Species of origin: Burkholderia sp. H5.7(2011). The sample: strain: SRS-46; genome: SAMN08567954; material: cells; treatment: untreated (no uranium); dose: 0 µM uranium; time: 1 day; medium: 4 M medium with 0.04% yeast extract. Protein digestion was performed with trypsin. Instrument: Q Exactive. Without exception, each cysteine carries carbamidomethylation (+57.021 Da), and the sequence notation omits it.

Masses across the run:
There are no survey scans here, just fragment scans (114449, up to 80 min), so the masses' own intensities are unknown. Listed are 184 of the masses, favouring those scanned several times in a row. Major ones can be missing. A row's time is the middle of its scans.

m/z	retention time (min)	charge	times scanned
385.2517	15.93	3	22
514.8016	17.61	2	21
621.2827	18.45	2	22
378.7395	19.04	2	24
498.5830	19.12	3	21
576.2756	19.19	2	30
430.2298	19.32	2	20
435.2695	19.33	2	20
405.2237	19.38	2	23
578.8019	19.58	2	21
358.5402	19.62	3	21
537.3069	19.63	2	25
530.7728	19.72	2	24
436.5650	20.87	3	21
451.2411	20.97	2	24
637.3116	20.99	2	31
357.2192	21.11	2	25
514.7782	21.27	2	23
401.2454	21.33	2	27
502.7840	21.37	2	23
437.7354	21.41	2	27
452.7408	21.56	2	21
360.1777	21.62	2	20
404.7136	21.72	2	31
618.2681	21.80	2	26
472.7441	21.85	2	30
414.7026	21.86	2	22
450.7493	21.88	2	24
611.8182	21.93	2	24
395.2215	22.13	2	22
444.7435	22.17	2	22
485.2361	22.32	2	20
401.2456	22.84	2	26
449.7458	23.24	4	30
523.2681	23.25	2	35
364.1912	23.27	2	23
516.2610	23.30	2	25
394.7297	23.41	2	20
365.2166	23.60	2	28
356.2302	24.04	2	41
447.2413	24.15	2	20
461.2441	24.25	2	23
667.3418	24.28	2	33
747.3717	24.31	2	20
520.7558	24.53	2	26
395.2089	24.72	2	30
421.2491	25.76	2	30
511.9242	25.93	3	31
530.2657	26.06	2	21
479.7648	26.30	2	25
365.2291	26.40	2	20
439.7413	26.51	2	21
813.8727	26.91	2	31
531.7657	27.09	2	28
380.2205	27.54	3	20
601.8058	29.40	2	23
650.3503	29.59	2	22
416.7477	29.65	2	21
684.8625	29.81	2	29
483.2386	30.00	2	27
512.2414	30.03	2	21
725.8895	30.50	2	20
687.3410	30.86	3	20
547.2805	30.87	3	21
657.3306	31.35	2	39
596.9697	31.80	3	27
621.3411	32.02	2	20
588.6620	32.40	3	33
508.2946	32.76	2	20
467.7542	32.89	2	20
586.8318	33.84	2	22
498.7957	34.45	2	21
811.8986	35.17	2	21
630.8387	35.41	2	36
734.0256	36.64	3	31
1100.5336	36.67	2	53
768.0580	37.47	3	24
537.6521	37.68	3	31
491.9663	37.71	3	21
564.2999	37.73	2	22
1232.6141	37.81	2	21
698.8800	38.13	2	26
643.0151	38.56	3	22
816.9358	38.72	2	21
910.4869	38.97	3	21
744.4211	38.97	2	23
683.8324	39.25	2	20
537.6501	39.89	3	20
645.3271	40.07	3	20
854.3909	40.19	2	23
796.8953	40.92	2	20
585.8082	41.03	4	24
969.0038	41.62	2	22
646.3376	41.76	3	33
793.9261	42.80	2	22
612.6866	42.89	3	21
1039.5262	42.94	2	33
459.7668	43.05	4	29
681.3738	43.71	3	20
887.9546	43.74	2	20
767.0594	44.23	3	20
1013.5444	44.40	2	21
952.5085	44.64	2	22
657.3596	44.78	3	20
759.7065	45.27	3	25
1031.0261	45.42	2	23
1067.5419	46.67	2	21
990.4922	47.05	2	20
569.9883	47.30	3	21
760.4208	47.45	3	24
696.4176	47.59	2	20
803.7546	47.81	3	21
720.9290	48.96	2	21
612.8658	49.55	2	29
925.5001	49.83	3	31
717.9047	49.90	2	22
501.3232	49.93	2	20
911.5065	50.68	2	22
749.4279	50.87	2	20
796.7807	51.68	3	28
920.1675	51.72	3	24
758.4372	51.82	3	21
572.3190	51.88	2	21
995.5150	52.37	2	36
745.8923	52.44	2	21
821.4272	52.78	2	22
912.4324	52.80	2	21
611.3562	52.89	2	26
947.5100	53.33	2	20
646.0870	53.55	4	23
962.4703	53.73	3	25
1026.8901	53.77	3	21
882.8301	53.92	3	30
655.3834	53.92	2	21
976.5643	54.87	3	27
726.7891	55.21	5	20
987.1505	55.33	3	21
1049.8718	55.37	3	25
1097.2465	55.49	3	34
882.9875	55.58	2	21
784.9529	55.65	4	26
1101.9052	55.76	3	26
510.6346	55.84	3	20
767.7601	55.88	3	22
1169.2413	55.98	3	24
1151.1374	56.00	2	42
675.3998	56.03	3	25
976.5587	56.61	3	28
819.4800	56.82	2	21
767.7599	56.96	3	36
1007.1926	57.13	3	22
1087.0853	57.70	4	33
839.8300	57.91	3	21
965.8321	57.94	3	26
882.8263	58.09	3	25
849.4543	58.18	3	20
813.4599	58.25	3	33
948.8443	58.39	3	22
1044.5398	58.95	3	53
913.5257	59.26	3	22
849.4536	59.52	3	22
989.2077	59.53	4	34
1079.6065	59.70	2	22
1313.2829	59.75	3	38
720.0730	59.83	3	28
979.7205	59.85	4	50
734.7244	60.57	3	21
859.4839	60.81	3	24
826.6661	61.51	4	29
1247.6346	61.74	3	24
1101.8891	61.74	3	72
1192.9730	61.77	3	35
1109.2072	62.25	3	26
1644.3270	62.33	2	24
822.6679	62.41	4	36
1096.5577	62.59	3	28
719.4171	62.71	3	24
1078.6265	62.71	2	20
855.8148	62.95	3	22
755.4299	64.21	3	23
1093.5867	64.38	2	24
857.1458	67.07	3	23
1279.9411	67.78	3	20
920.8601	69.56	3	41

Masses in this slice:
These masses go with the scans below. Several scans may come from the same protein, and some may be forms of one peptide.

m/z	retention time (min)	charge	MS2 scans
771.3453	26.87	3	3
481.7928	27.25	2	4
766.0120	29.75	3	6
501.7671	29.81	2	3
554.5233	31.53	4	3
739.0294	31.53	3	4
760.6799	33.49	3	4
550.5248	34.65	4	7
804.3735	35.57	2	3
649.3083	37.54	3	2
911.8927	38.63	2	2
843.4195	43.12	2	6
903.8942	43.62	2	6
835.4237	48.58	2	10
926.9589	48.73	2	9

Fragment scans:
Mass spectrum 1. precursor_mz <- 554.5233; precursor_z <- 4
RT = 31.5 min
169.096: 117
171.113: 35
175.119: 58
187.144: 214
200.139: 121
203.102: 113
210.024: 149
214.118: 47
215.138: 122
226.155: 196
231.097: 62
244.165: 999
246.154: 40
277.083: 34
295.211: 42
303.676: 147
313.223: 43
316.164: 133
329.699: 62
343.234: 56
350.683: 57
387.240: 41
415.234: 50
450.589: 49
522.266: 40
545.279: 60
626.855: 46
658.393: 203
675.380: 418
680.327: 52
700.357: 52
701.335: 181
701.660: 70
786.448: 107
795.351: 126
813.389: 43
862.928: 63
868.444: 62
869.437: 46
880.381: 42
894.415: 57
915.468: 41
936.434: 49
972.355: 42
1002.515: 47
Interpreted peaks:
244.165 y2+
343.234 y3+
658.393 y6+
329.699 y6++
786.448 y8+
1002.515 y10+
813.389 y15++
862.928 y16++
936.434 y17++
701.335 y19+++
215.138 b2+
226.155 y2-H2O+
187.144 a2+
169.096 internal-AP
203.102 internal-TE-CO
231.097 internal-TE
277.083 internal-EM[+15.9949]
316.164 internal-PAF
415.234 internal-PAFV
Possible identities: {"ITEM[+15.9949]VHNEDKSEGAPAFVPK": "99%"}

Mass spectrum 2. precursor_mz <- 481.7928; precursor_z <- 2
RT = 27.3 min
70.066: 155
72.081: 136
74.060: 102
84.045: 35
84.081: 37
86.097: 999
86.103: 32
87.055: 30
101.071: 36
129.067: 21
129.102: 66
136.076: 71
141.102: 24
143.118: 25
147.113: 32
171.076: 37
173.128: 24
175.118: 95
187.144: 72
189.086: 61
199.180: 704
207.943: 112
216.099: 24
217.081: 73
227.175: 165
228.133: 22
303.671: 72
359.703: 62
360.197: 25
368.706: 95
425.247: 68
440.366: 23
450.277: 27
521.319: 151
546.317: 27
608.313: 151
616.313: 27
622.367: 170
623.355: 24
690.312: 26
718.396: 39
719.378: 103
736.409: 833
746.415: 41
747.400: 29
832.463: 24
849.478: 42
Interpreted peaks:
147.113 y1+
450.277 y3+
521.319 y4+
622.367 y5+
736.409 y6+
368.706 y6++
849.478 y7+
425.247 y7++
227.175 b2+
129.102 y1-H2O+
718.396 y6-H2O+
719.378 y6-NH3+
359.703 y6-H2O++
360.197 y6-NH3++
832.463 y7-NH3+
199.180 a2+
216.099 internal-NT
228.133 internal-IN
74.060 T immonium
84.081 K-NH3 immonium
86.097 L/I immonium
87.055 N immonium
Possible identities: {"LINTAFRK": "99%"}

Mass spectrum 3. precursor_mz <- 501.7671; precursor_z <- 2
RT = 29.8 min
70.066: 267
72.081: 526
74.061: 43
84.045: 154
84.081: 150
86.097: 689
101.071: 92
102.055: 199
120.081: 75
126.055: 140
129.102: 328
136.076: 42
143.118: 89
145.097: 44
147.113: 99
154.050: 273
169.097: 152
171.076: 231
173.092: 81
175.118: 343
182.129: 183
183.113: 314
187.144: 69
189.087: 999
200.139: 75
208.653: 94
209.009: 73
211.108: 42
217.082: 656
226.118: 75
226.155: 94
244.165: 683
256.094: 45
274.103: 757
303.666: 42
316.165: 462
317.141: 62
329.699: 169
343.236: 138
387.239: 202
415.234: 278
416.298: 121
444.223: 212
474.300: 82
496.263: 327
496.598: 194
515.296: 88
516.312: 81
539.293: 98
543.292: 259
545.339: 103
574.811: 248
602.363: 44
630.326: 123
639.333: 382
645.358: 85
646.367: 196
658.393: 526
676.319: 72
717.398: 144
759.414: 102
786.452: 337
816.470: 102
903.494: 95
Relative to scan 1, the neutral mass is about 1212.54 Da lighter. The peaks in common include that scan's y2+, y3+, y6+, y6++ and y8+.
Interpreted peaks:
147.113 y1+
244.165 y2+
343.236 y3+
658.393 y6+
329.699 y6++
786.452 y8+
217.082 b2+
274.103 b3+
129.102 y1-H2O+
226.155 y2-H2O+
256.094 b3-H2O+
189.087 a2+
226.118 internal-GAP
316.165 internal-PAF
415.234 internal-PAFV
70.066 P immonium
72.081 V immonium
84.045 E-H2O immonium
84.081 K-NH3 immonium
102.055 E immonium
120.081 F immonium
Possible identities: {"SEGAPAFVPK": "99%"}

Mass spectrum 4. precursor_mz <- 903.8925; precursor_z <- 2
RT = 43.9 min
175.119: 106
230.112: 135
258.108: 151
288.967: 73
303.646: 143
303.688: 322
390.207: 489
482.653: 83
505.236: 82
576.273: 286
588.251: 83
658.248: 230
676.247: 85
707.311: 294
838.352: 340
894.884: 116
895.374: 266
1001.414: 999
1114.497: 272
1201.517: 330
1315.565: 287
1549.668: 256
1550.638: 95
Interpreted peaks:
175.119 y1+
390.207 y4+
505.236 y5+
576.273 y6+
707.311 y7+
838.352 y8+
1001.414 y9+
1114.497 y10+
1201.517 y11+
1315.565 y12+
1549.668 y14+
258.108 b2+
588.251 b5-H2O+
676.247 b6-NH3+
230.112 a2+
894.884 precursor-H2O++
895.374 precursor-NH3++
Possible identities: {"QESFNSIYMMADSGAR": "99%"}

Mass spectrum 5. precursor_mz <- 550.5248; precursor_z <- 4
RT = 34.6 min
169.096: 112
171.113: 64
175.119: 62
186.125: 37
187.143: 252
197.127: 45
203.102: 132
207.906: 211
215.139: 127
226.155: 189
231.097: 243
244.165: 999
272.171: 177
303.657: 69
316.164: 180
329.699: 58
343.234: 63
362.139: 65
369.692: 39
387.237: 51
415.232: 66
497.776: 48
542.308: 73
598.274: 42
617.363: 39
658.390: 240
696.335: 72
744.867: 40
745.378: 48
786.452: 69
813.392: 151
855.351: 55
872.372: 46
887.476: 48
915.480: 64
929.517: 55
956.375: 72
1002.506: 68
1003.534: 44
Relative to scan 1, this peptide measures about 15.99 Da lighter. The peaks in common include scan 1's b2+, y2+, y3+, y6+, y6++, y8+, y10+ and y15++.
Interpreted peaks:
244.165 y2+
343.234 y3+
658.390 y6+
329.699 y6++
786.452 y8+
915.480 y9+
1002.506 y10+
744.867 y14++
813.392 y15++
215.139 b2+
226.155 y2-H2O+
197.127 b2-H2O+
187.143 a2+
169.096 internal-AP
203.102 internal-TE-CO
231.097 internal-TE
316.164 internal-PAF
362.139 internal-TEM
415.232 internal-PAFV
Possible identities: {"ITEMVHNEDKSEGAPAFVPK": "90%"}

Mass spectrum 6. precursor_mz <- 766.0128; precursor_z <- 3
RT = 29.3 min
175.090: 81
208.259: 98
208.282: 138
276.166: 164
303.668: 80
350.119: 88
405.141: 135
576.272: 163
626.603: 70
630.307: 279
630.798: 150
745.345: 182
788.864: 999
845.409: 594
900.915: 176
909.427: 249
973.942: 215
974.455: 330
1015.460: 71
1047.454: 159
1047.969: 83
Interpreted peaks:
276.166 y2+
576.272 y5+
630.307 y11++
745.345 y13++
788.864 y14++
845.409 y15++
909.427 y16++
973.942 y17++
1047.454 y18++
350.119 b3+
900.915 y16-NH3++
175.090 a2+
405.141 internal-M[+15.9949]EQ
Possible identities: {"AMM[+15.9949]EQLSTEPVTDRDGNETR": "75%", "AM[+15.9949]MEQLSTEPVTDRDGNETR": "15%"}
These differ only in where the modification sits.

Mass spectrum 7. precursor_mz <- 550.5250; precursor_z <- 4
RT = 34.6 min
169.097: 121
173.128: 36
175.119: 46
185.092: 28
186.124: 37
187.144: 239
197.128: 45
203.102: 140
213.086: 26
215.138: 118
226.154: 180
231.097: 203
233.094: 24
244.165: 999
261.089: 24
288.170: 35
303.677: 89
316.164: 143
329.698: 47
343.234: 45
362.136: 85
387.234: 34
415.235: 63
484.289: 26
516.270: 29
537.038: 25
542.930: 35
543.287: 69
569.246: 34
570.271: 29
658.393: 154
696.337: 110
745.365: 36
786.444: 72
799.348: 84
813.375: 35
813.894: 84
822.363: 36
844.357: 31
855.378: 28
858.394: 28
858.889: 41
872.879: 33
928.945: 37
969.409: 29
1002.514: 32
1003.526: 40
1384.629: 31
Same precursor as scan 5 and at about the same time. The peaks in common include scan 5's b2+, y2+, y3+, y6+, y6++, y8+ and y10+.
Interpreted peaks:
244.165 y2+
343.234 y3+
658.393 y6+
329.698 y6++
786.444 y8+
1002.514 y10+
215.138 b2+
855.378 b16++
928.945 b17++
226.154 y2-H2O+
197.128 b2-H2O+
187.144 a2+
169.097 internal-AP
203.102 internal-TE-CO
213.086 internal-TE-H2O
231.097 internal-TE
233.094 internal-EM-CO
261.089 internal-EM
316.164 internal-PAF
362.136 internal-TEM
415.235 internal-PAFV
Possible identities: {"ITEMVHNEDKSEGAPAFVPK": "90%"}

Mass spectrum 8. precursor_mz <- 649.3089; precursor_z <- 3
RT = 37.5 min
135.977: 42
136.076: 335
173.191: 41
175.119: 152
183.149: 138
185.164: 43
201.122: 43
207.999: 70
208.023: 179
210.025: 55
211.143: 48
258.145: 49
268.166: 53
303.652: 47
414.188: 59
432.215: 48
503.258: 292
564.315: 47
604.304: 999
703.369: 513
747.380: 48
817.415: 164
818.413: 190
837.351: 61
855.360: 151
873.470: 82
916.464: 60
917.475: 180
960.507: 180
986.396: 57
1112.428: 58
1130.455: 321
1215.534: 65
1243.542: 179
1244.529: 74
Interpreted peaks:
175.119 y1+
432.215 y3+
503.258 y4+
604.304 y5+
703.369 y6+
873.470 y8+
960.507 y9+
855.360 b6+
986.396 b7+
1130.455 b9+
1243.542 b10+
837.351 b6-H2O+
1112.428 b9-H2O+
201.122 internal-VT
258.145 internal-SGL
136.076 Y immonium
Possible identities: {"EYDRQYMSGLVTAQER": "99%"}

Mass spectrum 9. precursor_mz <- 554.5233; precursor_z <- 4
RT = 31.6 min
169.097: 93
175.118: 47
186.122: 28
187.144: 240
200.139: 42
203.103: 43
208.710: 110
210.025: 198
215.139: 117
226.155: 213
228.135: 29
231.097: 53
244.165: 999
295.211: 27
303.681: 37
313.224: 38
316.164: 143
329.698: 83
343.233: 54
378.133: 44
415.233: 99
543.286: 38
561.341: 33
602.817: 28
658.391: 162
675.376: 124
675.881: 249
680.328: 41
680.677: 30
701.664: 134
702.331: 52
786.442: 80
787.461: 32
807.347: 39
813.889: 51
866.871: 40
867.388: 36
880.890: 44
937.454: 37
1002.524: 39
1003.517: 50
Same precursor as scan 1 and at about the same time. Shared peaks include scan 1's b2+, y2+, y3+, y6+, y6++, y8+ and y10+.
Interpreted peaks:
244.165 y2+
343.233 y3+
561.341 y5+
658.391 y6+
329.698 y6++
786.442 y8+
1002.524 y10+
215.139 b2+
226.155 y2-H2O+
187.144 a2+
169.097 internal-AP
203.103 internal-TE-CO
231.097 internal-TE
316.164 internal-PAF
378.133 internal-TEM[+15.9949]
415.233 internal-PAFV
Possible identities: {"ITEM[+15.9949]VHNEDKSEGAPAFVPK": "90%"}

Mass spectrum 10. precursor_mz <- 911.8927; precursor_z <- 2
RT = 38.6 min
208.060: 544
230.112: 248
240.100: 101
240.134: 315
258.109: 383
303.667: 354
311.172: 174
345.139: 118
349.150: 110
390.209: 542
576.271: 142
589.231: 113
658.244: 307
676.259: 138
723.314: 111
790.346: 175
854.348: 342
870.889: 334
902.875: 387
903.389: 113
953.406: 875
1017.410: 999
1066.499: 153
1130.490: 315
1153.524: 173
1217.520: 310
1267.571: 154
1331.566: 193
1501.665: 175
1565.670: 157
Relative to scan 4, the neutral mass is about 16.00 Da heavier. The peaks in common include that scan's b2+, y4+ and y6+. Shifted by that mass: that scan's y7+ to 723.314, y8+ to 854.348, y9+ to 1017.410, y10+ to 1130.490, y11+ to 1217.520.
Interpreted peaks:
390.209 y4+
576.271 y6+
723.314 y7+
854.348 y8+
1017.410 y9+
1130.490 y10+
1217.520 y11+
1331.566 y12+
1565.670 y14+
258.109 b2+
345.139 b3+
790.346 y8-CH4SO+
953.406 y9-CH4SO+
1066.499 y10-CH4SO+
1153.524 y11-CH4SO+
1267.571 y12-CH4SO+
1501.665 y14-CH4SO+
240.100 b2-H2O+
589.231 b5-NH3+
676.259 b6-NH3+
230.112 a2+
902.875 precursor-H2O++
349.150 internal-SFN
Possible identities: {"QESFNSIYMM[+15.9949]ADSGAR": "85%", "QESFNSIYM[+15.9949]MADSGAR": "10%"}
These differ only in where the modification sits.

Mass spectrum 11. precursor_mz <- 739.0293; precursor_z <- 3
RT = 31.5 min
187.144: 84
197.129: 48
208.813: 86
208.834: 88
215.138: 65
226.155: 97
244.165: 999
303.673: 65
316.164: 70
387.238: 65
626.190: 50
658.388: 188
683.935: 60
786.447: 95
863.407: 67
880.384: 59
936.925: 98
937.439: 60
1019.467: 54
Same neutral mass as scan 1, in a different charge state and at about the same time. Shared peaks include that scan's b2+, y2+, y6+ and y8+.
Interpreted peaks:
244.165 y2+
658.388 y6+
786.447 y8+
215.138 b2+
936.925 b17++
226.155 y2-H2O+
197.129 b2-H2O+
187.144 a2+
316.164 internal-PAF
Possible identities: {"ITEM[+15.9949]VHNEDKSEGAPAFVPK": "90%"}

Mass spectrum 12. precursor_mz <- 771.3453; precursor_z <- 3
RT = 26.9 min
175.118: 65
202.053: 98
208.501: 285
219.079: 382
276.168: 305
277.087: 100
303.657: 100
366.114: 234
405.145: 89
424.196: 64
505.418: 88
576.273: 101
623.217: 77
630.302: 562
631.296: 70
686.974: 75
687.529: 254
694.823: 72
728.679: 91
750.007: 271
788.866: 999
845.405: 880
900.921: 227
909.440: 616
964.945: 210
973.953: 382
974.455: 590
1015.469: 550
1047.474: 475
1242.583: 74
Interpreted peaks:
175.118 y1+
276.168 y2+
576.273 y5+
630.302 y11++
694.823 y12++
788.866 y14++
845.405 y15++
909.440 y16++
973.953 y17++
1047.474 y18++
219.079 b2+
366.114 b3+
623.217 b5+
1242.583 y11-NH3+
900.921 y16-NH3++
964.945 y17-H2O++
1015.469 y18-CH4SO++
750.007 precursor-CH4SO+++
277.087 internal-M[+15.9949]E
405.145 internal-M[+15.9949]EQ
974.455 y17++ iso1
Possible identities: {"AM[+15.9949]M[+15.9949]EQLSTEPVTDRDGNETR": "99%"}

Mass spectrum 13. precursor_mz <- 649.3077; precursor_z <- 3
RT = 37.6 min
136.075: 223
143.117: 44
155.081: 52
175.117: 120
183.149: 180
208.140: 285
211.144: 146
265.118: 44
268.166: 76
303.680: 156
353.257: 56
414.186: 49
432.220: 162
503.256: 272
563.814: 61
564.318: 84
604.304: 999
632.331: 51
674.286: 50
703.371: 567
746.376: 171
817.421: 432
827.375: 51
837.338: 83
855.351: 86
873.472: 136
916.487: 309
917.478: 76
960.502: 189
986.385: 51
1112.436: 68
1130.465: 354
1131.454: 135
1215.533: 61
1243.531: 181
Same precursor as scan 8 and at about the same time. The peaks in common include that scan's b10+, y1+, y3+, y4+, y5+, y6+, y8+ and y9+.
Interpreted peaks:
175.117 y1+
432.220 y3+
503.256 y4+
604.304 y5+
703.371 y6+
873.472 y8+
960.502 y9+
855.351 b6+
986.385 b7+
1130.465 b9+
1243.531 b10+
674.286 b5-H2O+
837.338 b6-H2O+
1112.436 b9-H2O+
265.118 a2+
1215.533 a10+
136.075 Y immonium
Possible identities: {"EYDRQYMSGLVTAQER": "99%"}

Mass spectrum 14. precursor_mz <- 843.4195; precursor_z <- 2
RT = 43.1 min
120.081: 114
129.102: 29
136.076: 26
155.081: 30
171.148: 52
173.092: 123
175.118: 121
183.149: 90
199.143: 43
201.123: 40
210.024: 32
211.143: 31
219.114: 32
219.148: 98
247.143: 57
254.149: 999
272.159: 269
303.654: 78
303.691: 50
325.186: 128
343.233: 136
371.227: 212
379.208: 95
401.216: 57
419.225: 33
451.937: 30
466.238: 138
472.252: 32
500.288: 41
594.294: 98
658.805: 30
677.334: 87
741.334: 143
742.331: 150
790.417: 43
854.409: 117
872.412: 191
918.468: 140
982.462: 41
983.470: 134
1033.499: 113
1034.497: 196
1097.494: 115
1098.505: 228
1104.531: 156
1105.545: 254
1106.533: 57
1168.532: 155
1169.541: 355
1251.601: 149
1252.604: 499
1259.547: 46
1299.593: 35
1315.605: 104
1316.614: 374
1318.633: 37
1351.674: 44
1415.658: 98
Interpreted peaks:
175.118 y1+
379.208 y3+
466.238 y4+
594.294 y5+
741.334 y6+
854.409 y7+
982.462 y8+
1097.494 y9+
1168.532 y10+
1315.605 y11+
173.092 b2+
272.159 b3+
371.227 b4+
677.334 y6-CH4SO+
790.417 y7-CH4SO+
918.468 y8-CH4SO+
1033.499 y9-CH4SO+
1104.531 y10-CH4SO+
1251.601 y11-CH4SO+
155.081 b2-H2O+
254.149 b3-H2O+
500.288 b5-H2O+
343.233 a4+
120.081 F immonium
Possible identities: {"ATVVFADQLM[+15.9949]QSGFR": "99%"}

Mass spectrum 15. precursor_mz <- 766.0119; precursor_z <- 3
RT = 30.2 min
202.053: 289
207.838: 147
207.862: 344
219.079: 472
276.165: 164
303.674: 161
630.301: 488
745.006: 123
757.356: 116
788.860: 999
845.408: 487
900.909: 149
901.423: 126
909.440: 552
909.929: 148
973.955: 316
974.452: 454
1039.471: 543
Compared with scan 12, this peptide measures about 16.00 Da lighter. The peaks in common include scan 12's b2+, y2+, y11++, y14++, y15++, y16++ and y17++. Moved by the same mass, divided by the ion's charge: scan 12's y18++ to 1039.471.
Interpreted peaks:
276.165 y2+
630.301 y11++
788.860 y14++
845.408 y15++
909.440 y16++
973.955 y17++
1039.471 y18++
219.079 b2+
900.909 y16-NH3++
974.452 y17++ iso1
Possible identities: {"AM[+15.9949]MEQLSTEPVTDRDGNETR": "90%"}

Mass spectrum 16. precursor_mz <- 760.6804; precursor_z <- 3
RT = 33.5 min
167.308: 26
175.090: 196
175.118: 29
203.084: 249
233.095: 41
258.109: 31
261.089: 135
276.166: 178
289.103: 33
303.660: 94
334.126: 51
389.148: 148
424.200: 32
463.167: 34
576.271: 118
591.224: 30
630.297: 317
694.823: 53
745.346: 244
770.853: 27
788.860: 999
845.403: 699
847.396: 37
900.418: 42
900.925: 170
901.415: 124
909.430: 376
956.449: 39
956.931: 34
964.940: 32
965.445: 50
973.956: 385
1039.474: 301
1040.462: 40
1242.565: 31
Against scan 15, this peptide measures about 15.99 Da lighter. Shared peaks include that scan's y2+, y11++, y14++, y15++, y16++, y17++ and y18++. Moved by the same mass: scan 15's b2+ to 203.084.
Interpreted peaks:
175.118 y1+
276.166 y2+
576.271 y5+
847.396 y7+
424.200 y7++
630.297 y11++
694.823 y12++
745.346 y13++
788.860 y14++
845.403 y15++
909.430 y16++
973.956 y17++
1039.474 y18++
203.084 b2+
334.126 b3+
463.167 b4+
591.224 b5+
1242.565 y11-NH3+
900.418 y16-H2O++
900.925 y16-NH3++
964.940 y17-H2O++
965.445 y17-NH3++
175.090 a2+
233.095 internal-ME-CO
258.109 internal-EQ
261.089 internal-ME
389.148 internal-MEQ
Possible identities: {"AMMEQLSTEPVTDRDGNETR": "99%"}

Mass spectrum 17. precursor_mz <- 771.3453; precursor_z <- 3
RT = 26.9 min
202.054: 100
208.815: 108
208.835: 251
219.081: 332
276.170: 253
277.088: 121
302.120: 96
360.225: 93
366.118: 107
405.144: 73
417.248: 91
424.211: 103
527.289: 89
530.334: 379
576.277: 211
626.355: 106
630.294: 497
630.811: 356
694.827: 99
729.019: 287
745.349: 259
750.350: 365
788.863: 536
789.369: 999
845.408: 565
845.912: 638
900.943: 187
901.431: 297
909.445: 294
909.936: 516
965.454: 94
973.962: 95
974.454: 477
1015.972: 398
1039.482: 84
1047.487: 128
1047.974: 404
Same precursor as scan 12 and at about the same time. The peaks in common include scan 12's y5+, y11++, y12++, y14++, y15++, y16++, y17++ and y18++.
Interpreted peaks:
276.170 y2+
576.277 y5+
424.211 y7++
630.294 y11++
694.827 y12++
745.349 y13++
788.863 y14++
845.408 y15++
909.445 y16++
973.962 y17++
1047.487 y18++
219.081 b2+
366.118 b3+
900.943 y16-NH3++
965.454 y17-NH3++
302.120 b3-CH4SO+
405.144 internal-M[+15.9949]EQ
789.369 y14++ iso1
845.912 y15++ iso1
Possible identities: {"AM[+15.9949]M[+15.9949]EQLSTEPVTDRDGNETR": "99%"}

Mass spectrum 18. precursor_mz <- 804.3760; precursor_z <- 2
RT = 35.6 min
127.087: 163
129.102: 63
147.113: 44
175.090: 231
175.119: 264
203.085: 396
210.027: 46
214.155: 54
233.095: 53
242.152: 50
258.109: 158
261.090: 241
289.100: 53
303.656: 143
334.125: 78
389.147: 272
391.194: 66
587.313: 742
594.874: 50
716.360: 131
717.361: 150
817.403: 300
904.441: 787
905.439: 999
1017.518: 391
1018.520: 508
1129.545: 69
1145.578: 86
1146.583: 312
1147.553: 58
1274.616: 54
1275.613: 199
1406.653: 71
Against scan 16, this peptide measures about 672.28 Da lighter. Shared peaks include that scan's b2+, b3+ and y1+.
Interpreted peaks:
175.119 y1+
391.194 y3+
587.313 y5+
716.360 y6+
817.403 y7+
904.441 y8+
1017.518 y9+
1145.578 y10+
1274.616 y11+
203.085 b2+
334.125 b3+
175.090 a2+
233.095 internal-ME-CO
258.109 internal-EQ
261.090 internal-ME
389.147 internal-MEQ
Possible identities: {"AMMEQLSTEPVTDR": "99%"}

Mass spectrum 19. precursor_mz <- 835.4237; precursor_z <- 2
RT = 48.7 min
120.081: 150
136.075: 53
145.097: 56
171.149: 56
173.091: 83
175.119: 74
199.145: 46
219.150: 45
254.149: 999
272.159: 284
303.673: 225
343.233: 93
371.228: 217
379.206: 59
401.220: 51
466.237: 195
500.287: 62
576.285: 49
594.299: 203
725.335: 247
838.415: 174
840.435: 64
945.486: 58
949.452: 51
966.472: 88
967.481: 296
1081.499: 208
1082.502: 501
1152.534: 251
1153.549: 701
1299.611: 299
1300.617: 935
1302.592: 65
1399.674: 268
Against scan 14, the neutral mass is about 15.99 Da lighter. The peaks in common include that scan's b2+, b3+, b4+, y1+, y3+, y4+ and y5+. Moved by the same mass: scan 14's y6+ to 725.335, y7+ to 838.415, y8+ to 966.472, y9+ to 1081.499, y10+ to 1152.534.
Interpreted peaks:
175.119 y1+
379.206 y3+
466.237 y4+
594.299 y5+
725.335 y6+
838.415 y7+
966.472 y8+
1081.499 y9+
1152.534 y10+
1299.611 y11+
173.091 b2+
272.159 b3+
371.228 b4+
945.486 b9+
576.285 y5-H2O+
949.452 y8-NH3+
254.149 b3-H2O+
500.287 b5-H2O+
145.097 a2+
343.233 a4+
171.149 internal-VV-CO
199.145 internal-VV
120.081 F immonium
Possible identities: {"ATVVFADQLMQSGFR": "99%"}

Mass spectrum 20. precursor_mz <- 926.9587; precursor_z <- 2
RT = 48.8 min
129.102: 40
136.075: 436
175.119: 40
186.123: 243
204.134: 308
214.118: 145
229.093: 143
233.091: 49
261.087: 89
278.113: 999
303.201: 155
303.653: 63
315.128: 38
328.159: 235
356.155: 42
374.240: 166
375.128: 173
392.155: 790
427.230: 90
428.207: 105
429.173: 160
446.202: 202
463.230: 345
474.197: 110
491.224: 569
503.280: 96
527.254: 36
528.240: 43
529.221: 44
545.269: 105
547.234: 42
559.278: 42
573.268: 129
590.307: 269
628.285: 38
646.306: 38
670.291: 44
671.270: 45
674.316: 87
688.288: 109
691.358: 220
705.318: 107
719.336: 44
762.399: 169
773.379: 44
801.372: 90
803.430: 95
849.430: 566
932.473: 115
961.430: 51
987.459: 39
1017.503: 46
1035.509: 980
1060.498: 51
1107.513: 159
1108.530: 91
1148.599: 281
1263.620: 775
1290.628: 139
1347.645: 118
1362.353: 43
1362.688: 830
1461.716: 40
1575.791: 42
Interpreted peaks:
204.134 y2+
303.201 y3+
374.240 y4+
503.280 y5+
590.307 y6+
691.358 y7+
762.399 y8+
849.430 y9+
1035.509 y10+
1148.599 y11+
1362.688 y13+
1575.791 y15+
278.113 b2+
392.155 b3+
491.224 b4+
705.318 b6+
129.102 y1-H2O+
186.123 y2-H2O+
1017.503 y10-H2O+
261.087 b2-NH3+
375.128 b3-NH3+
474.197 b4-NH3+
573.268 b5-NH3+
688.288 b6-NH3+
801.372 b7-NH3+
987.459 b8-NH3+
463.230 a4+
214.118 internal-NV
229.093 internal-NN
328.159 internal-NNV
427.230 internal-NNVV
446.202 internal-WSAT
136.075 Y immonium
Possible identities: {"YNNVVDIWSATSEAVGK": "99%"}

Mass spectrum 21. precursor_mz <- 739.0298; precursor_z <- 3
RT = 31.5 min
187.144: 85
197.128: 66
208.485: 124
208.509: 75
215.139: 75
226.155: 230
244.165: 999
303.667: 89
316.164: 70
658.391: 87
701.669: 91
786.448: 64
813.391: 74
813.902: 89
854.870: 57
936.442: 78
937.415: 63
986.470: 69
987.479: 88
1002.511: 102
The same precursor as scan 11 and at about the same time. The peaks in common include that scan's b2+, y2+, y6+ and y8+.
Interpreted peaks:
244.165 y2+
658.391 y6+
786.448 y8+
1002.511 y10+
813.391 y15++
936.442 y17++
215.139 b2+
986.470 b18++
226.155 y2-H2O+
197.128 b2-H2O+
854.870 b16-NH3++
187.144 a2+
316.164 internal-PAF
Possible identities: {"ITEM[+15.9949]VHNEDKSEGAPAFVPK": "90%"}

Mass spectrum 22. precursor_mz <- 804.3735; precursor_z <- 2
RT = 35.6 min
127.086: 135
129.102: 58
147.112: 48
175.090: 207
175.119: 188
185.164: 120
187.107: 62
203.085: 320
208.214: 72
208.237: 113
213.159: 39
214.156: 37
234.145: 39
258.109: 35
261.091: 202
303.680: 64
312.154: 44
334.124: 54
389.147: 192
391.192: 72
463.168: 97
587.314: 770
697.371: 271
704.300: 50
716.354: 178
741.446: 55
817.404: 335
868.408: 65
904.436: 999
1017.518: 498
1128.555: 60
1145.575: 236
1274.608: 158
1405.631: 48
Same precursor as scan 18 and at about the same time. Recurring here: scan 18's y3+, y5+, y6+, y7+, y8+, y9+, y10+ and y11+.
Interpreted peaks:
175.119 y1+
391.192 y3+
587.314 y5+
716.354 y6+
817.404 y7+
904.436 y8+
1017.518 y9+
1145.575 y10+
1274.608 y11+
203.085 b2+
334.124 b3+
463.168 b4+
1128.555 y10-NH3+
175.090 a2+
258.109 internal-EQ
261.091 internal-ME
389.147 internal-MEQ
Possible identities: {"AMMEQLSTEPVTDR": "99%"}

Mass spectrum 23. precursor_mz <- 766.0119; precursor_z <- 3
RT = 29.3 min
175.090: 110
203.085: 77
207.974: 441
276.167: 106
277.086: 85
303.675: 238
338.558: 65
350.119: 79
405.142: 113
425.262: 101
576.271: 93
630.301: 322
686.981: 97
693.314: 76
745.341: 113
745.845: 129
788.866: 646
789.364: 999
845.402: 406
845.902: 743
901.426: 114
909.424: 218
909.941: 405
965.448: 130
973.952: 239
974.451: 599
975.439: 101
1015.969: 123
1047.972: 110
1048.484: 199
Same precursor as scan 15. A modification may sit on another residue here, which would move the fragments between the two sites. Recurring here: scan 15's y2+, y11++, y14++, y15++, y16++ and y17++.
Interpreted peaks:
276.167 y2+
576.271 y5+
630.301 y11++
745.341 y13++
788.866 y14++
845.402 y15++
909.424 y16++
973.952 y17++
203.085 b2+
350.119 b3+
965.448 y17-NH3++
175.090 a2+
405.142 internal-M[+15.9949]EQ
745.845 y13++ iso1
789.364 y14++ iso1
845.902 y15++ iso1
Possible identities: {"AMM[+15.9949]EQLSTEPVTDRDGNETR": "85%", "AM[+15.9949]MEQLSTEPVTDRDGNETR": "5%"}
These differ only in where the modification sits.

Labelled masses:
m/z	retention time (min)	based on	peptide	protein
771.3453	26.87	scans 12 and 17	AM[+15.9949]M[+15.9949]EQLSTEPVTDRDGNETR	rpoC
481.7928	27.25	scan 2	LINTAFRK	rpoC
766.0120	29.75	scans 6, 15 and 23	AM[+15.9949]MEQLSTEPVTDRDGNETR	rpoC
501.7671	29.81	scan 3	SEGAPAFVPK	rpoC
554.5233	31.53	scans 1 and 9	ITEM[+15.9949]VHNEDKSEGAPAFVPK	rpoC
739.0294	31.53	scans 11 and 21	ITEM[+15.9949]VHNEDKSEGAPAFVPK	rpoC
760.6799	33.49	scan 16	AMMEQLSTEPVTDRDGNETR	rpoC
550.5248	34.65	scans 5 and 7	ITEMVHNEDKSEGAPAFVPK	rpoC
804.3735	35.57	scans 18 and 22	AMMEQLSTEPVTDR	rpoC
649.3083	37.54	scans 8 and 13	EYDRQYMSGLVTAQER	rpoC
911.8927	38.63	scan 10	QESFNSIYMM[+15.9949]ADSGAR (site uncertain)	rpoC
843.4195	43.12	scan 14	ATVVFADQLM[+15.9949]QSGFR	rpoC
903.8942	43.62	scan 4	QESFNSIYMMADSGAR	rpoC
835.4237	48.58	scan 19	ATVVFADQLMQSGFR	rpoC
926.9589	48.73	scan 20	YNNVVDIWSATSEAVGK	rpoC

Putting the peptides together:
- Scans 1, 2, 3, 4, 5, 6, 7, 8, 9, 10, 11, 12, 13, 14, 15, 16, 17, 18, 19, 20, 21, 22 and 23: 9 peptides of DNA-directed RNA polymerase subunit beta' (rpoC, A0A2S8I1R0, Burkholderia cepacia). These scans cover residues 552-571, 609-616, 621-635 and 668-736 of its 1415 residues.